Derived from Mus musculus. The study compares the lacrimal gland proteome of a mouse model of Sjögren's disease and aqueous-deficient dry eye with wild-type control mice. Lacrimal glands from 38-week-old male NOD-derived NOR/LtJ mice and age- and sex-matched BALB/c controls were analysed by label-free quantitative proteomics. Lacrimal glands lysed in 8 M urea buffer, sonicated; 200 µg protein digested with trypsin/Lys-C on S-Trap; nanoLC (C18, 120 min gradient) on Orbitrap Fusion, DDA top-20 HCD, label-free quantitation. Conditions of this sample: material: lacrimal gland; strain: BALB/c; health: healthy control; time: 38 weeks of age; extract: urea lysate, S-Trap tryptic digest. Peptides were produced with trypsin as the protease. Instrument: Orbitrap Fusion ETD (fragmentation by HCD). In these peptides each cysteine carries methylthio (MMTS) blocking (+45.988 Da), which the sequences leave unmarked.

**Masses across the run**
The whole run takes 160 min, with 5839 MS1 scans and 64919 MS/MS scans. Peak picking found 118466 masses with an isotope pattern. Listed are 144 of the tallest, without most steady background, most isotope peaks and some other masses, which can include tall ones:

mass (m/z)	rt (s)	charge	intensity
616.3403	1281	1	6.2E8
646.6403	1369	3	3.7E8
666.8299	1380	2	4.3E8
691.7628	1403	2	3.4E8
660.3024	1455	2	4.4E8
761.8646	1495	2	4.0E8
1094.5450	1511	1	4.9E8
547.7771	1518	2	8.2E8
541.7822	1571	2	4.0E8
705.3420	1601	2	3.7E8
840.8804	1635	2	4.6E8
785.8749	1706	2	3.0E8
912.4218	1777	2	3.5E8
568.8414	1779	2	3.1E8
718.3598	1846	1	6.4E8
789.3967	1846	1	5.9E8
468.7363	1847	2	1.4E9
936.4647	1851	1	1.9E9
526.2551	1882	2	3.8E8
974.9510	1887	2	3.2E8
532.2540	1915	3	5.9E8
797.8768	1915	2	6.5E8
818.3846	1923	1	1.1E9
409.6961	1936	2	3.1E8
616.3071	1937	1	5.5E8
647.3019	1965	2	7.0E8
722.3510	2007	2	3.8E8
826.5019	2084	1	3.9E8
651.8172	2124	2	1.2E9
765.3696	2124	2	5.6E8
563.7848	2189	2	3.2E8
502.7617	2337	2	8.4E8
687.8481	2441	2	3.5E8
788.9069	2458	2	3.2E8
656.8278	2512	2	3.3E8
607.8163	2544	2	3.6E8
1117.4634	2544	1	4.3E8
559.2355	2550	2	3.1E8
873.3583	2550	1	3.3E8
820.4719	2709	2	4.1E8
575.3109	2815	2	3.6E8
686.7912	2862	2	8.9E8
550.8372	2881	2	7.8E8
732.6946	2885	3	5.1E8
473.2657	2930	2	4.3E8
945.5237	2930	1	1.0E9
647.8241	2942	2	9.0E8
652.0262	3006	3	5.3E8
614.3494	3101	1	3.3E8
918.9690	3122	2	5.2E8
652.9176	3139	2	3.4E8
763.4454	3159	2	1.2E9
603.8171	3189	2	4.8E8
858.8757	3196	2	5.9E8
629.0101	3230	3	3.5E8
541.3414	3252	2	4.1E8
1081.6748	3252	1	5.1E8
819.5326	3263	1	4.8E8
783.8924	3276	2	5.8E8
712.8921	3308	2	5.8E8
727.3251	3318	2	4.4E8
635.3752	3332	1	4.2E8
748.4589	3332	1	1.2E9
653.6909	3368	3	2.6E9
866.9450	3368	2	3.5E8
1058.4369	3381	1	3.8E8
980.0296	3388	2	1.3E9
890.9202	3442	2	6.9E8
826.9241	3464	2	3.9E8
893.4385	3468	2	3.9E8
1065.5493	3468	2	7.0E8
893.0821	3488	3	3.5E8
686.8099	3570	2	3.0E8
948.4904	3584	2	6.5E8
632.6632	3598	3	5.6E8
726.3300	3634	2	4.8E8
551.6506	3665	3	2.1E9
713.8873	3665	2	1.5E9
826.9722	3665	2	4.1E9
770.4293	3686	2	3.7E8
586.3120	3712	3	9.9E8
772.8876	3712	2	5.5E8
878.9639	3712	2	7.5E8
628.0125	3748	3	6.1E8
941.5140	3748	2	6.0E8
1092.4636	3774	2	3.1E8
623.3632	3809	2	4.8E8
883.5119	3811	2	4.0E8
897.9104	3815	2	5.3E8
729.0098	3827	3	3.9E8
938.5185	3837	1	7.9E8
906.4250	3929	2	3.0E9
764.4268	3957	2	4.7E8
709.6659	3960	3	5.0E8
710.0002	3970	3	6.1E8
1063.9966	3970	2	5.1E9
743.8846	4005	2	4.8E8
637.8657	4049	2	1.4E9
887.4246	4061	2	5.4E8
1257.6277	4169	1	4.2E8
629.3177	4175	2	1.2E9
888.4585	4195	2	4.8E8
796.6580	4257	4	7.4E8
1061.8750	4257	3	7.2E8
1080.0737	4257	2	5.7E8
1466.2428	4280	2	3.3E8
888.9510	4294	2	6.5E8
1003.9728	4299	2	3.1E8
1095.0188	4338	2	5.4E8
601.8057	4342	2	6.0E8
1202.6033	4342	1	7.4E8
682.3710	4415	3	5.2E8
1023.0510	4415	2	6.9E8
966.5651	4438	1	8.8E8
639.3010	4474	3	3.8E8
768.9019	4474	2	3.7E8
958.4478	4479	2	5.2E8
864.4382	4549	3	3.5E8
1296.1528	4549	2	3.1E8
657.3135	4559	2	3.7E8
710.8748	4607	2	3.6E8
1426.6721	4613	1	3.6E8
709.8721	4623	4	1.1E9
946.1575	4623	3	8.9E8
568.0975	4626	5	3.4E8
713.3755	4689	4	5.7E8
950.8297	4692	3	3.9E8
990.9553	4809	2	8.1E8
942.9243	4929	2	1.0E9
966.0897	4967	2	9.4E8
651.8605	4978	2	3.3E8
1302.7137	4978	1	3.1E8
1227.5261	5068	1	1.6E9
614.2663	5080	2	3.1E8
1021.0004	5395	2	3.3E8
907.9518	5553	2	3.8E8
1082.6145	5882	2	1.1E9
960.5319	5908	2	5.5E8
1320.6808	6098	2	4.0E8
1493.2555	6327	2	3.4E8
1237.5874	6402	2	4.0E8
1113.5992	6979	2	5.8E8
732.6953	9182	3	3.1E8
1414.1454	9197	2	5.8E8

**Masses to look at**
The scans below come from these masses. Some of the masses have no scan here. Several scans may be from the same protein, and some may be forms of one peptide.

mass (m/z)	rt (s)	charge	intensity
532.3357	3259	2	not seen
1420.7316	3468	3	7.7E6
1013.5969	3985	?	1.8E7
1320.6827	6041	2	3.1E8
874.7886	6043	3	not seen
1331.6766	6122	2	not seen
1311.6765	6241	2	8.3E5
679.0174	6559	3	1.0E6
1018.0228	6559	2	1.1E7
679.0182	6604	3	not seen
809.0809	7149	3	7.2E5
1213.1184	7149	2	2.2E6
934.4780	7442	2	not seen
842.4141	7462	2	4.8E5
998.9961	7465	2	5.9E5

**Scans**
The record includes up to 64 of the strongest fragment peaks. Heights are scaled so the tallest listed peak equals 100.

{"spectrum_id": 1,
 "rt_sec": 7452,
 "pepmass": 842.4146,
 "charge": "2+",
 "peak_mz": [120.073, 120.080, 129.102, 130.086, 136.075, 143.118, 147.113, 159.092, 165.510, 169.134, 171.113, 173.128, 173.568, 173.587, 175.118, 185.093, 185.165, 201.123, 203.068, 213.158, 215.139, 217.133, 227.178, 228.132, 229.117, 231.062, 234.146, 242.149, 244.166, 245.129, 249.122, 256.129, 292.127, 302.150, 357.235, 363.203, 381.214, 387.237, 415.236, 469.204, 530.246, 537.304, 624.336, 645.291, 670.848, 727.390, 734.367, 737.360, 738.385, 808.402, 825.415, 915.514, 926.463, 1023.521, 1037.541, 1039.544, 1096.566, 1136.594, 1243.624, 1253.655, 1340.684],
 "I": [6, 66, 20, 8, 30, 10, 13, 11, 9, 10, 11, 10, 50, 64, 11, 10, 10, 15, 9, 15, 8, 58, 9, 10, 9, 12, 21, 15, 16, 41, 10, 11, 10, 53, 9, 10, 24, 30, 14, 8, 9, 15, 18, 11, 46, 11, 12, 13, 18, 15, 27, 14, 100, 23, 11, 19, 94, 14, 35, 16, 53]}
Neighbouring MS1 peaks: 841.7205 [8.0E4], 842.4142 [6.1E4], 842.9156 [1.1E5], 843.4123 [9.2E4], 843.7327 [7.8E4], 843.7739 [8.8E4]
Plausible peptides:
1. DDIPFGITSNSGVFSK, probability 0.99
Protein: Protein disulfide-isomerase (P4hb, P09103)
Peaks accounted for: {"y9": 926.463, "y11": 1096.566, "imm. F": 120.080, "internal-PF-CO": 217.133, "y13": 1340.684, "internal-PFG": 302.150, "y13++": 670.848, "internal-PF": 245.129, "y12": 1243.624, "y8": 825.415, "y3": 381.214, "y2": 234.146, "y1-H2O": 129.102, "y10": 1039.544, "y7": 738.385, "y6": 624.336, "y5": 537.304, "internal-DI-CO": 201.123, "internal-IPFG": 415.236, "y1": 147.113, "b2": 231.062, "internal-GI": 171.113, "y14++": 727.390, "b6": 645.291, "y3-H2O": 363.203, "internal-GI-CO": 143.118, "internal-DI": 229.117, "a2": 203.068, "internal-IT": 215.139, "y1-NH3": 130.086}

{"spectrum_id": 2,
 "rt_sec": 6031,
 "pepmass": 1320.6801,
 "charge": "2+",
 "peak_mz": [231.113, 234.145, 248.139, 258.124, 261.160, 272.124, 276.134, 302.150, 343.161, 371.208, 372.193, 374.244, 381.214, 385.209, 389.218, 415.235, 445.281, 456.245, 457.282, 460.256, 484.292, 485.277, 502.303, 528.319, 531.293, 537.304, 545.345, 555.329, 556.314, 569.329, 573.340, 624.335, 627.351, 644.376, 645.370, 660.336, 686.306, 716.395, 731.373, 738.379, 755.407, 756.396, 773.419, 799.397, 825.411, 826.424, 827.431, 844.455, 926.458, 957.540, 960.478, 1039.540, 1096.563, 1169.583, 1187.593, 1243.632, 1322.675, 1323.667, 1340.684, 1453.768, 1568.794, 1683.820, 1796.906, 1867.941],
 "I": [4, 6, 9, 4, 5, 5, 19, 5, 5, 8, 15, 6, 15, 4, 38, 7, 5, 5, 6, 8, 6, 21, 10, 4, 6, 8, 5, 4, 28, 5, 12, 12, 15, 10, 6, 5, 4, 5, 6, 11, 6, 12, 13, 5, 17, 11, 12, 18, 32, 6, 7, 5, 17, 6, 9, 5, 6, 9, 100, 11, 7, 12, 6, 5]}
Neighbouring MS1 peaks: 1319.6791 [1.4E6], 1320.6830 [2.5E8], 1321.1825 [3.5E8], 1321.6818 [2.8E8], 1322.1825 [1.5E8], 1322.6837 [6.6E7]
Against scan 1, the neutral mass is about 956.53 Da heavier. Recurring here: that scan's y6, y7, y8, y9, y10, y11, y12 and y13. Shifted by that mass: scan 1's b2 to 1187.593 (b11 here).
Plausible peptides:
1. QFLLAAEAIDDIPFGITSNSGVFSK, probability 0.99
Protein: Protein disulfide-isomerase (P4hb, P09103)
Peaks accounted for: {"y13": 1340.684, "b3": 389.218, "y9": 926.458, "b5-NH3": 556.314, "b4-NH3": 485.277, "b2": 276.134, "b8": 844.455, "y8": 825.411, "y11": 1096.563, "y3": 381.214, "b6-NH3": 627.351, "b3-NH3": 372.193, "b7": 773.419, "b7-NH3": 756.396, "b8-NH3": 827.431, "b5": 573.340, "y16": 1683.820, "y6": 624.335, "y14": 1453.768, "y7": 738.379, "b4": 502.303, "b6": 644.376, "b11": 1187.593, "a2": 248.139, "y13-NH3": 1323.667, "b3-H2O": 371.208, "y5": 537.304, "internal-IPFG": 415.235, "y15": 1568.794, "b9": 957.540, "y13-H2O": 1322.675, "b4-H2O": 484.292, "b7-H2O": 755.407, "internal-FLL": 374.244, "y17": 1796.906, "b11-H2O": 1169.583, "y2": 234.145, "internal-FL": 261.160, "y12": 1243.632, "internal-PFG": 302.150, "internal-FLLA": 445.281, "a5": 545.345, "y10": 1039.540, "internal-AAE": 272.124, "internal-AAEA": 343.161, "y18": 1867.941, "internal-LAAE": 385.209, "b2-H2O": 258.124, "b5-H2O": 555.329}

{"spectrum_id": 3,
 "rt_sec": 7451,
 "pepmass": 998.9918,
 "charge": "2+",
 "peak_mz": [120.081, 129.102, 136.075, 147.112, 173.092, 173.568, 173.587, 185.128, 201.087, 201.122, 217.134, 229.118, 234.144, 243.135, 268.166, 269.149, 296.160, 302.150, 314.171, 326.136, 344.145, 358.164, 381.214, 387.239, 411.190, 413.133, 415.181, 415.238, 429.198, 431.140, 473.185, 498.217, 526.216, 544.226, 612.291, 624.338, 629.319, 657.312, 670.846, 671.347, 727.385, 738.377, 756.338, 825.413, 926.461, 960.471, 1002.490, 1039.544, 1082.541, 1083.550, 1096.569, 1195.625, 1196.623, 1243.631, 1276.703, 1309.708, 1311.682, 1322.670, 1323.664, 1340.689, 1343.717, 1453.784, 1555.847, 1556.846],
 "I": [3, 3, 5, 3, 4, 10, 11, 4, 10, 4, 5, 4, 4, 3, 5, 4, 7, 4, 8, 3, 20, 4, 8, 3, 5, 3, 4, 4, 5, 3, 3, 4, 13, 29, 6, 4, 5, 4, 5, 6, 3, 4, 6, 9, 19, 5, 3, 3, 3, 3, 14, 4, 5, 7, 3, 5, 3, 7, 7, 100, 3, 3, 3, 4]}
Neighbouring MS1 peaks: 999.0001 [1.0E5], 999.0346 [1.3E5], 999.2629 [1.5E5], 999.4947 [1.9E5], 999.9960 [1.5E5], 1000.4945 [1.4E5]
Relative to scan 1, this peptide measures about 313.15 Da heavier. Shared peaks include scan 1's y8, y9, y10, y11, y12, y13, y13++ and y14++. Moved by the same mass: scan 1's b2 to 544.226 (b5 here).
Plausible peptides:
1. EAIDDIPFGITSNSGVFSK, probability 0.99
Protein: Protein disulfide-isomerase (P4hb, P09103)
Peaks accounted for: {"y13": 1340.689, "b5": 544.226, "internal-IDD": 344.145, "y9": 926.461, "y11": 1096.569, "b5-H2O": 526.216, "b2": 201.087, "y8": 825.413, "y3": 381.214, "b3": 314.171, "y12": 1243.631, "y13-NH3": 1323.664, "y13-H2O": 1322.670, "b3-H2O": 296.160, "y13++ isotope": 671.347, "b4-H2O": 411.190, "y13++": 670.846, "a6": 629.319, "b4": 429.198, "internal-AIDD": 415.181, "internal-ID": 229.118, "y6": 624.338, "y2": 234.144, "internal-AI": 185.128, "internal-PFG": 302.150, "b6": 657.312, "internal-ID-CO": 201.122, "a2": 173.092, "y7": 738.377, "internal-IPFG": 415.238, "y1": 147.112, "y14": 1453.784, "y10": 1039.544, "imm. F": 120.081, "y14++": 727.385, "y1-H2O": 129.102}

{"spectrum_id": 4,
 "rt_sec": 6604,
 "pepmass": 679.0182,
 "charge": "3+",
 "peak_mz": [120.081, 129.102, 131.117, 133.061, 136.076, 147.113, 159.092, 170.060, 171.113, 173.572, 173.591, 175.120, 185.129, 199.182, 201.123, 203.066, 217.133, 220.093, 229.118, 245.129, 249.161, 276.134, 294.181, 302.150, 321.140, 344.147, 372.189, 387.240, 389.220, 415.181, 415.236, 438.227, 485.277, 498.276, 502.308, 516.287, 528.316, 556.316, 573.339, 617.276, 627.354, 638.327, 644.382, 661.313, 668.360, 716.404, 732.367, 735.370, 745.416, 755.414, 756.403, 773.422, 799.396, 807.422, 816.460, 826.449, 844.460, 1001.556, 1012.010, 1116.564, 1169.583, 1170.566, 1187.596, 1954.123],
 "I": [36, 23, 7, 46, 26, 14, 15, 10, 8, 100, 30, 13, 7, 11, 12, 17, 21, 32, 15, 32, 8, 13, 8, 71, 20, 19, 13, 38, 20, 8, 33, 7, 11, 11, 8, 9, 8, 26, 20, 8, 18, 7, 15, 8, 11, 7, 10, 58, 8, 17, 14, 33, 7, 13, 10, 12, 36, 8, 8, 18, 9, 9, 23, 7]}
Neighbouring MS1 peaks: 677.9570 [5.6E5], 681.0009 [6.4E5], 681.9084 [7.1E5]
Against scan 2, this peptide measures about 605.31 Da lighter. Shared peaks include scan 2's b2, b3, b4, b5, b6, b7, b8 and b11. Shifted by that mass: that scan's y7 to 133.061 (y1 here), y8 to 220.093 (y2 here), y9 to 321.140 (y3 here), y13 to 735.370 (y7 here).
Plausible peptides:
1. QFLLAAEAIDDIPFGITSN, probability 0.99
Protein: Protein disulfide-isomerase (P4hb, P09103)
Peaks accounted for: {"internal-PFG": 302.150, "y7": 735.370, "y1": 133.061, "b8": 844.460, "imm. F": 120.081, "b7": 773.422, "internal-IPFG": 415.236, "internal-PF": 245.129, "y2": 220.093, "b5-NH3": 556.316, "b11": 1187.596, "internal-PF-CO": 217.133, "b3": 389.220, "b5": 573.339, "y3": 321.140, "internal-IDD": 344.147, "b6-NH3": 627.354, "b7-H2O": 755.414, "y2-NH3": 203.066, "b6": 644.382, "internal-ID": 229.118, "b7-NH3": 756.403, "b3-NH3": 372.189, "b2": 276.134, "b8-H2O": 826.449, "internal-ID-CO": 201.123, "b4-NH3": 485.277, "a8": 816.460, "b11-H2O": 1169.583, "b11-NH3": 1170.566, "b4": 502.308, "internal-AIDD": 415.181, "internal-GI": 171.113, "internal-LA": 185.129}

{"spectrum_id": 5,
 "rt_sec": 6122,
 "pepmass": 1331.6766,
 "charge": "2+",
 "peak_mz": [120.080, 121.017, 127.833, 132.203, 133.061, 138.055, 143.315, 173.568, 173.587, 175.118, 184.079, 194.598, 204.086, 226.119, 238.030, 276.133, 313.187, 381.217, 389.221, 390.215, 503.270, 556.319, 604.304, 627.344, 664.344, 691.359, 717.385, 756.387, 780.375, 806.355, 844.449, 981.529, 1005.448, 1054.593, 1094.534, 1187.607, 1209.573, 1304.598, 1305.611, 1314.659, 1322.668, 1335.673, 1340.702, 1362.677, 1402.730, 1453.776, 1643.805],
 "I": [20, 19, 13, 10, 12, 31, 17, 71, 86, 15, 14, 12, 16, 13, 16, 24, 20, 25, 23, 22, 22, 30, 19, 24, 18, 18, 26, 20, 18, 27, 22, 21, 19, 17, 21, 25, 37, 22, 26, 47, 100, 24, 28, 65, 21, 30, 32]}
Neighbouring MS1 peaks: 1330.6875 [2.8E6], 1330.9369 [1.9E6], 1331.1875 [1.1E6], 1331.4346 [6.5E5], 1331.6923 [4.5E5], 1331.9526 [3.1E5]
Plausible peptides:
1. QFLLAAEAIDDIPFGITSNSGVFSK, carrying a sodium ion in place of a proton (+21.982 Da) at an undetermined site, probability 0.40
2. another sequence or form, probability 0.60
Protein: Protein disulfide-isomerase (P4hb, P09103), if the peptide is right
Peaks accounted for: {"b12": 1322.668, "b11": 1209.573, "b5-NH3": 556.319, "y14": 1453.776, "y13": 1340.702, "b12-NH3": 1305.611, "y3": 381.217, "b6-NH3": 627.344, "b2": 276.133, "b3": 389.221, "b8": 844.449, "b10": 1094.534, "imm. F": 120.080, "b7-NH3": 756.387}

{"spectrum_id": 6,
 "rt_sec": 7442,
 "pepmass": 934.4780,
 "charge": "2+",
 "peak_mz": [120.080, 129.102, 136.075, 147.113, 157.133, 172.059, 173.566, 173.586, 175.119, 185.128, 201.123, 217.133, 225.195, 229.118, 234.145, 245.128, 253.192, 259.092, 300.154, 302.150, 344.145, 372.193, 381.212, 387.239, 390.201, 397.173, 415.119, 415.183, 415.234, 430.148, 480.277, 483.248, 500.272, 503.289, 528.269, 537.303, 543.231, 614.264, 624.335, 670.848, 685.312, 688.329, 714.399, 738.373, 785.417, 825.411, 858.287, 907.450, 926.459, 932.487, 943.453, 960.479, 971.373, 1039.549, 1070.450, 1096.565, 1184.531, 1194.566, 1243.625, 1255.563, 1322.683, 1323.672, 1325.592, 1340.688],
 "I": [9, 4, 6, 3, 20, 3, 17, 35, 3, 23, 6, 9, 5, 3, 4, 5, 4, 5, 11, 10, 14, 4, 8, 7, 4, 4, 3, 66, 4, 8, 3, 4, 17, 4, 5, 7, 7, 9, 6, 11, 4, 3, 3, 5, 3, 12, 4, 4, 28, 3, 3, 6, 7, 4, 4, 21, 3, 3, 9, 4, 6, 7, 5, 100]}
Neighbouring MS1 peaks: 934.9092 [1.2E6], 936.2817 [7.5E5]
Against scan 3, the neutral mass is about 129.03 Da lighter. Recurring here: scan 3's y7, y8, y9, y10, y11, y12, y13 and y13++.
Plausible peptides:
1. AIDDIPFGITSNSGVFSK, probability 0.99
Protein: Protein disulfide-isomerase (P4hb, P09103)
Peaks accounted for: {"y13": 1340.688, "b4": 415.183, "y9": 926.459, "b2": 185.128, "y11": 1096.565, "a2": 157.133, "a5": 500.272, "internal-IDD": 344.145, "y8": 825.411, "b3": 300.154, "y13++": 670.848, "internal-PFG": 302.150, "y12": 1243.625, "internal-PF-CO": 217.133, "imm. F": 120.080, "y3": 381.212, "y13-NH3": 1323.672, "y5": 537.303, "y6": 624.335, "internal-ID-CO": 201.123, "y13-H2O": 1322.683, "internal-PF": 245.128, "y7": 738.373, "b5": 528.269, "b4-H2O": 397.173, "y2": 234.145, "y1-H2O": 129.102, "y10": 1039.549, "internal-IPFG": 415.234, "internal-ID": 229.118, "y1": 147.113, "y4": 480.277}

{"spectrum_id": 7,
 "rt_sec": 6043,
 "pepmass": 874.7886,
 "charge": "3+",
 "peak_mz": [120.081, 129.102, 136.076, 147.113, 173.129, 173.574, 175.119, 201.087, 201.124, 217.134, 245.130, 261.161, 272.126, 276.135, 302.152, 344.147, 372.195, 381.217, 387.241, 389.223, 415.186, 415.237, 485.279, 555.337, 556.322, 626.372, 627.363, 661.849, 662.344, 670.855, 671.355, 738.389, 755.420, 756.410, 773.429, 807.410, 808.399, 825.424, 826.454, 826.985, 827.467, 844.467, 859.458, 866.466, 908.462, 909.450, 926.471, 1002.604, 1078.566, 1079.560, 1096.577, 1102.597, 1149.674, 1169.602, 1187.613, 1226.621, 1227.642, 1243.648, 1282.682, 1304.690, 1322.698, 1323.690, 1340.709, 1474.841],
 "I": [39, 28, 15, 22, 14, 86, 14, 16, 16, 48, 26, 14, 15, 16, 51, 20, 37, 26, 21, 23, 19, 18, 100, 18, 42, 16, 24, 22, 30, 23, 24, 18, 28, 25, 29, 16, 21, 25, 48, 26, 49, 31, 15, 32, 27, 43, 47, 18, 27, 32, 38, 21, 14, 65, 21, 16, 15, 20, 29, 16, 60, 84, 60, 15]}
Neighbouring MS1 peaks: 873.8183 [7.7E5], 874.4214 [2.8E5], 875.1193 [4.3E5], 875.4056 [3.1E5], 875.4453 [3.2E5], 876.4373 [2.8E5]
Plausible peptides: not identified

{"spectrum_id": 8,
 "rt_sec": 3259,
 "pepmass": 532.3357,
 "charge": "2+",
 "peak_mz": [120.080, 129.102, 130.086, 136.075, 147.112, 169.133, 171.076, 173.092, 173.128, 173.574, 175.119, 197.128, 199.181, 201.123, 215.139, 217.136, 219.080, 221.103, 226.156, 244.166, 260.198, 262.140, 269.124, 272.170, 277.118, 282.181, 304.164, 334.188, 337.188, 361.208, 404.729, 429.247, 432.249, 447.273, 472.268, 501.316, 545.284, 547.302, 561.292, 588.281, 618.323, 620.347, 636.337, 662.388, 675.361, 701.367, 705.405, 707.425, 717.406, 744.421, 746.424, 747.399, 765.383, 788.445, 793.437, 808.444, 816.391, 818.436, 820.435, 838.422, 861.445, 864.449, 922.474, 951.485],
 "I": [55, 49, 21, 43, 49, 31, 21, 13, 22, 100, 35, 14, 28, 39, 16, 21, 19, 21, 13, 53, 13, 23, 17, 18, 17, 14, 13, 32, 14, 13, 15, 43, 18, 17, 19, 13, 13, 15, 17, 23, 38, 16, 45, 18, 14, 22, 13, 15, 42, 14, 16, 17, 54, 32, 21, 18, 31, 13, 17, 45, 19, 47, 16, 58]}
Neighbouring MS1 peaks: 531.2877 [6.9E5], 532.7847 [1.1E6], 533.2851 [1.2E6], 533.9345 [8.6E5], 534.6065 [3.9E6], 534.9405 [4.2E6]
Plausible peptides:
1. T[Dehydrated]HILLFLPK, probability 0.85
2. another sequence or form, probability 0.15
Protein: Protein disulfide-isomerase (P4hb, P09103)
Peaks accounted for: {"imm. F": 120.080, "y2": 244.166, "y1": 147.112, "y1-H2O": 129.102, "b3": 334.188, "y1-NH3": 130.086, "b2": 221.103, "b4": 447.273, "b6": 707.425, "y2-H2O": 226.156}

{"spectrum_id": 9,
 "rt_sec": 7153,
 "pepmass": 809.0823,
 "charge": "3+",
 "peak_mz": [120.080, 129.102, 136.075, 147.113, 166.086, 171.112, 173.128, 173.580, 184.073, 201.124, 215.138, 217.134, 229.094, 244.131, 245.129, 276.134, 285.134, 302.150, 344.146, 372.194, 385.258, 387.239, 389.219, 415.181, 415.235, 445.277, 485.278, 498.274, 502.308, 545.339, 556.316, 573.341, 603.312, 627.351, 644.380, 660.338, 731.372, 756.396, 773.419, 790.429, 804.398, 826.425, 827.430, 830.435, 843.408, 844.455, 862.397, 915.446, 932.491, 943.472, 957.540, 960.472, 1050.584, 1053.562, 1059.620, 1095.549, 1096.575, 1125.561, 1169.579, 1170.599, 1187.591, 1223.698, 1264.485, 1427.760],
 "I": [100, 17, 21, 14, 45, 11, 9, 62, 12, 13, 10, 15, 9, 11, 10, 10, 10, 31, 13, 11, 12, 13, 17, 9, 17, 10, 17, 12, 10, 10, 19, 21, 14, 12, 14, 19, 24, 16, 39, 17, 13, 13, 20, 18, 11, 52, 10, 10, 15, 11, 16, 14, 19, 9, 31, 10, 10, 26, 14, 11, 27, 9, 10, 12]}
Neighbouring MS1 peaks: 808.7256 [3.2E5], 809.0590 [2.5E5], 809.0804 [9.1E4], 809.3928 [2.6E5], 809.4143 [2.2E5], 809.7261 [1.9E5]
Compared with scan 2, the neutral mass is about 215.12 Da lighter. Recurring here: that scan's b3, b4, b5, b6, b7, b8, b9 and b11. Shifted by that mass: that scan's y13 to 1125.561 (y11 here).
Plausible peptides:
1. QFLLAAEAIDDIPFGITSNSGVF, probability 0.99
Protein: Protein disulfide-isomerase (P4hb, P09103)
Peaks accounted for: {"imm. F": 120.080, "b8": 844.455, "y1": 166.086, "b7": 773.419, "internal-PFG": 302.150, "b11": 1187.591, "y11": 1125.561, "b5": 573.341, "b8-NH3": 827.430, "b5-NH3": 556.316, "internal-IPFG": 415.235, "b4-NH3": 485.278, "b3": 389.219, "b9": 957.540, "b7-NH3": 756.396, "internal-PF-CO": 217.134, "b11-H2O": 1169.579, "b6": 644.380, "internal-PFGITS": 603.312, "internal-IDD": 344.146, "b6-NH3": 627.351, "b3-NH3": 372.194, "internal-SGV": 244.131, "internal-GI": 171.112, "b2": 276.134, "internal-IT": 215.138, "internal-PF": 245.129, "b4": 502.308, "internal-AIDD": 415.181}

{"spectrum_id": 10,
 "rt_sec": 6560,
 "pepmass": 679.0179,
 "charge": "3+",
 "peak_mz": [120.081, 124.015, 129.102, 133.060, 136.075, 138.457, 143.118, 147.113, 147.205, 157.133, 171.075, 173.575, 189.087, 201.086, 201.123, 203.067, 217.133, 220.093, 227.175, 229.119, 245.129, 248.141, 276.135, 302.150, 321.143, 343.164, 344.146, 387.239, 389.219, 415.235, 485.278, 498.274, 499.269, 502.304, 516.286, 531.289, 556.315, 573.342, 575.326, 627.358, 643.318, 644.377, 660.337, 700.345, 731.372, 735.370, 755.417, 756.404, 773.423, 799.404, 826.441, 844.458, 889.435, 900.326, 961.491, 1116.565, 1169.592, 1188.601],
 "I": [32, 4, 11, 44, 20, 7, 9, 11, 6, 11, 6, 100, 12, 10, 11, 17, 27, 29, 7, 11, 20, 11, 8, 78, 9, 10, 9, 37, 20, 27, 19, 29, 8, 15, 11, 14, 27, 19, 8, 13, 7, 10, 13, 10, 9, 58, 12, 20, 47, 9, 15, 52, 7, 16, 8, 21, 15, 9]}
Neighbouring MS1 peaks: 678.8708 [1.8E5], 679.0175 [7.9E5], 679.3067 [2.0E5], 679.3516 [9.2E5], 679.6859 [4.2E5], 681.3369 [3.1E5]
Same precursor as scan 4. The peaks in common include scan 4's b5, b6, b7, b8, y1, y2, y3 and y7.
Plausible peptides:
1. QFLLAAEAIDDIPFGITSN, probability 0.99
Protein: Protein disulfide-isomerase (P4hb, P09103)
Peaks accounted for: {"internal-PFG": 302.150, "y7": 735.370, "b8": 844.458, "b7": 773.423, "y1": 133.060, "imm. F": 120.081, "y2": 220.093, "internal-IPFG": 415.235, "internal-PF-CO": 217.133, "b5-NH3": 556.315, "internal-PF": 245.129, "b3": 389.219, "b5": 573.342, "b4-NH3": 485.278, "y2-NH3": 203.067, "b8-H2O": 826.441, "b4": 502.304, "b11-H2O": 1169.592, "b6-NH3": 627.358, "internal-TS": 189.087, "b7-H2O": 755.417, "internal-ID": 229.119, "internal-PFGIT": 516.286, "internal-ID-CO": 201.123, "a2": 248.141, "internal-AAEA": 343.164, "internal-AE": 201.086, "b6": 644.377, "y3": 321.143, "internal-IDD": 344.146, "b2": 276.135, "internal-LL": 227.175}

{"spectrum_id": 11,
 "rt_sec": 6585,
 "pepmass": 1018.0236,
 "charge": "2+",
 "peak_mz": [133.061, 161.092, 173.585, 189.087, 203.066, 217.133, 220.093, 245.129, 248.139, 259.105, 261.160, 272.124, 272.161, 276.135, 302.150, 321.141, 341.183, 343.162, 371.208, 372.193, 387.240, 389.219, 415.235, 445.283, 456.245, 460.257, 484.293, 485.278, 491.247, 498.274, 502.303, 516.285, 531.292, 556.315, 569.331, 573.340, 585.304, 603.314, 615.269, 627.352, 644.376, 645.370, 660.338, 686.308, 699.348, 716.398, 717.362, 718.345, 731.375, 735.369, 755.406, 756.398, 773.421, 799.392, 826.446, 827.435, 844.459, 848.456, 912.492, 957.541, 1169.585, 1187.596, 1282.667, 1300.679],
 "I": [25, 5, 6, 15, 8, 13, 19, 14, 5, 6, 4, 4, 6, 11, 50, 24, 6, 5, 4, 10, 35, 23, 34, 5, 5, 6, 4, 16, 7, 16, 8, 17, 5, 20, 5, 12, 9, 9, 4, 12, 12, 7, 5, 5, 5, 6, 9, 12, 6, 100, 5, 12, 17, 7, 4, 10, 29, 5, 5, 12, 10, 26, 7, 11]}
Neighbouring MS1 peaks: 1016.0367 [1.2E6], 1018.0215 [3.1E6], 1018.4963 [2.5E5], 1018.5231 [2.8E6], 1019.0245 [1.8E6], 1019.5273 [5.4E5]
The same neutral mass as scan 4, at another charge and at about the same time. The peaks in common include that scan's b6, b7, b8, b11, y1, y2, y3 and y7.
Plausible peptides:
1. QFLLAAEAIDDIPFGITSN, probability 0.99
Protein: Protein disulfide-isomerase (P4hb, P09103)
Peaks accounted for: {"y7": 735.369, "internal-PFG": 302.150, "internal-IPFG": 415.235, "b8": 844.459, "b11": 1187.596, "y1": 133.061, "y3": 321.141, "b3": 389.219, "b5-NH3": 556.315, "y2": 220.093, "internal-PFGIT": 516.285, "b7": 773.421, "b4-NH3": 485.278, "internal-TS": 189.087, "internal-PF": 245.129, "internal-PF-CO": 217.133, "b5": 573.340, "b6-NH3": 627.352, "y7-NH3": 718.345, "b6": 644.376, "b9": 957.541, "b7-NH3": 756.398, "b12": 1300.679, "b2": 276.135, "b8-NH3": 827.435, "b3-NH3": 372.193, "b11-H2O": 1169.585, "internal-PFGITS": 603.314, "y7-H2O": 717.362, "b4": 502.303, "y2-NH3": 203.066, "y5": 491.247, "b12-H2O": 1282.667, "internal-GIT": 272.161, "b2-NH3": 259.105, "internal-TS-CO": 161.092, "y8": 848.456, "a2": 248.139, "internal-AAEA": 343.162, "internal-FLLA": 445.283, "b7-H2O": 755.406, "internal-FL": 261.160, "internal-AAE": 272.124, "b4-H2O": 484.293, "b8-H2O": 826.446, "b3-H2O": 371.208}

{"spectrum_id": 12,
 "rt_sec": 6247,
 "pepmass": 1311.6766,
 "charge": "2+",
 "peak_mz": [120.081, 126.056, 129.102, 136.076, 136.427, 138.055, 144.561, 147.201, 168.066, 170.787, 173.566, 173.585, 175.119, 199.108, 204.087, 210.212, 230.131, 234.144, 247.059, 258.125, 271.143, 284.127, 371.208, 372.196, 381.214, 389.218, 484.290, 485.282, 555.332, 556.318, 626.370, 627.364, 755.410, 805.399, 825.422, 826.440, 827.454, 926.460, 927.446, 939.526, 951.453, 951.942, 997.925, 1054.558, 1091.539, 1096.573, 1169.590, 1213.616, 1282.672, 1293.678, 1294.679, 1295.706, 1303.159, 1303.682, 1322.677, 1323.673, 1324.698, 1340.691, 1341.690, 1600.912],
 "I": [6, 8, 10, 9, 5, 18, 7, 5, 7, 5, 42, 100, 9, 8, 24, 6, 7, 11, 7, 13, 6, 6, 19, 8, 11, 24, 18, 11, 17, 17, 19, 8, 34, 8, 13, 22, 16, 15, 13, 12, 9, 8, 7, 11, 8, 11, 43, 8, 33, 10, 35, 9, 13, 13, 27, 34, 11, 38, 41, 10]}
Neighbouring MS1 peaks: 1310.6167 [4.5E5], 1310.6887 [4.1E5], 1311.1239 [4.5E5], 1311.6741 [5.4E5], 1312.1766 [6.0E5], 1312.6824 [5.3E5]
Plausible peptides:
1. QFLLAAEAID[Dehydrated]DIPFGITSNSGVFSK, probability 0.35
2. QFLLAAEAIDD[Dehydrated]IPFGITSNSGVFSK, probability 0.30
3. QFLLAAE[Dehydrated]AIDDIPFGITSNSGVFSK, probability 0.25
These differ only in where the modification sits.
Protein: Protein disulfide-isomerase (P4hb, P09103)
Fragments explained for the leading candidate: {"b11": 1169.590, "y13 isotope": 1341.690, "y13": 1340.691, "y13-NH3": 1323.673, "b7-H2O": 755.410, "b12": 1282.672, "y13-H2O": 1322.677, "b3": 389.218, "b8-H2O": 826.440, "b6-H2O": 626.370, "b3-H2O": 371.208, "b4-H2O": 484.290, "b5-NH3": 556.318, "b5-H2O": 555.332, "y9": 926.460, "y8": 825.422, "b2-H2O": 258.125, "p-NH3++": 1303.159, "b9-H2O": 939.526, "b10": 1054.558, "y3": 381.214, "b4-NH3": 485.282, "y2": 234.144, "y11": 1096.573, "y1-H2O": 129.102, "b3-NH3": 372.196, "imm. F": 120.081}

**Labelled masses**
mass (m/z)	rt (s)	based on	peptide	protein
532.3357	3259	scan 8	T[Dehydrated]HILLFLPK	P4hb
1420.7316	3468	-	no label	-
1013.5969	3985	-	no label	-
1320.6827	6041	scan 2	QFLLAAEAIDDIPFGITSNSGVFSK	P4hb
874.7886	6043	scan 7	no label	-
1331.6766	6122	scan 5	QFLLAAEAIDDIPFGITSNSGVFSK with a sodium ion in place of a proton (+21.982 Da); the site is not settled (only a guess)	P4hb, if the peptide is right
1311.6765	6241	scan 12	QFLLAAEAID[Dehydrated]DIPFGITSNSGVFSK (site uncertain)	P4hb
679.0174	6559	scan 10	QFLLAAEAIDDIPFGITSN	P4hb
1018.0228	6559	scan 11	QFLLAAEAIDDIPFGITSN	P4hb
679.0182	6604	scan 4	QFLLAAEAIDDIPFGITSN	P4hb
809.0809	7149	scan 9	QFLLAAEAIDDIPFGITSNSGVF	P4hb
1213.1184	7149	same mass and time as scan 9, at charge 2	QFLLAAEAIDDIPFGITSNSGVF	P4hb
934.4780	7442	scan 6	AIDDIPFGITSNSGVFSK	P4hb
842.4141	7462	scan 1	DDIPFGITSNSGVFSK	P4hb
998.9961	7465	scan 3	EAIDDIPFGITSNSGVFSK	P4hb

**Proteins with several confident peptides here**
- Scans 1, 2, 3, 4, 6, 8, 9, 10, 11 and 12: 7 peptides of Protein disulfide-isomerase (P4hb, P09103). These scans cover residues 173-197 and 257-265 of its 509 residues. Scan 5 may belong here too.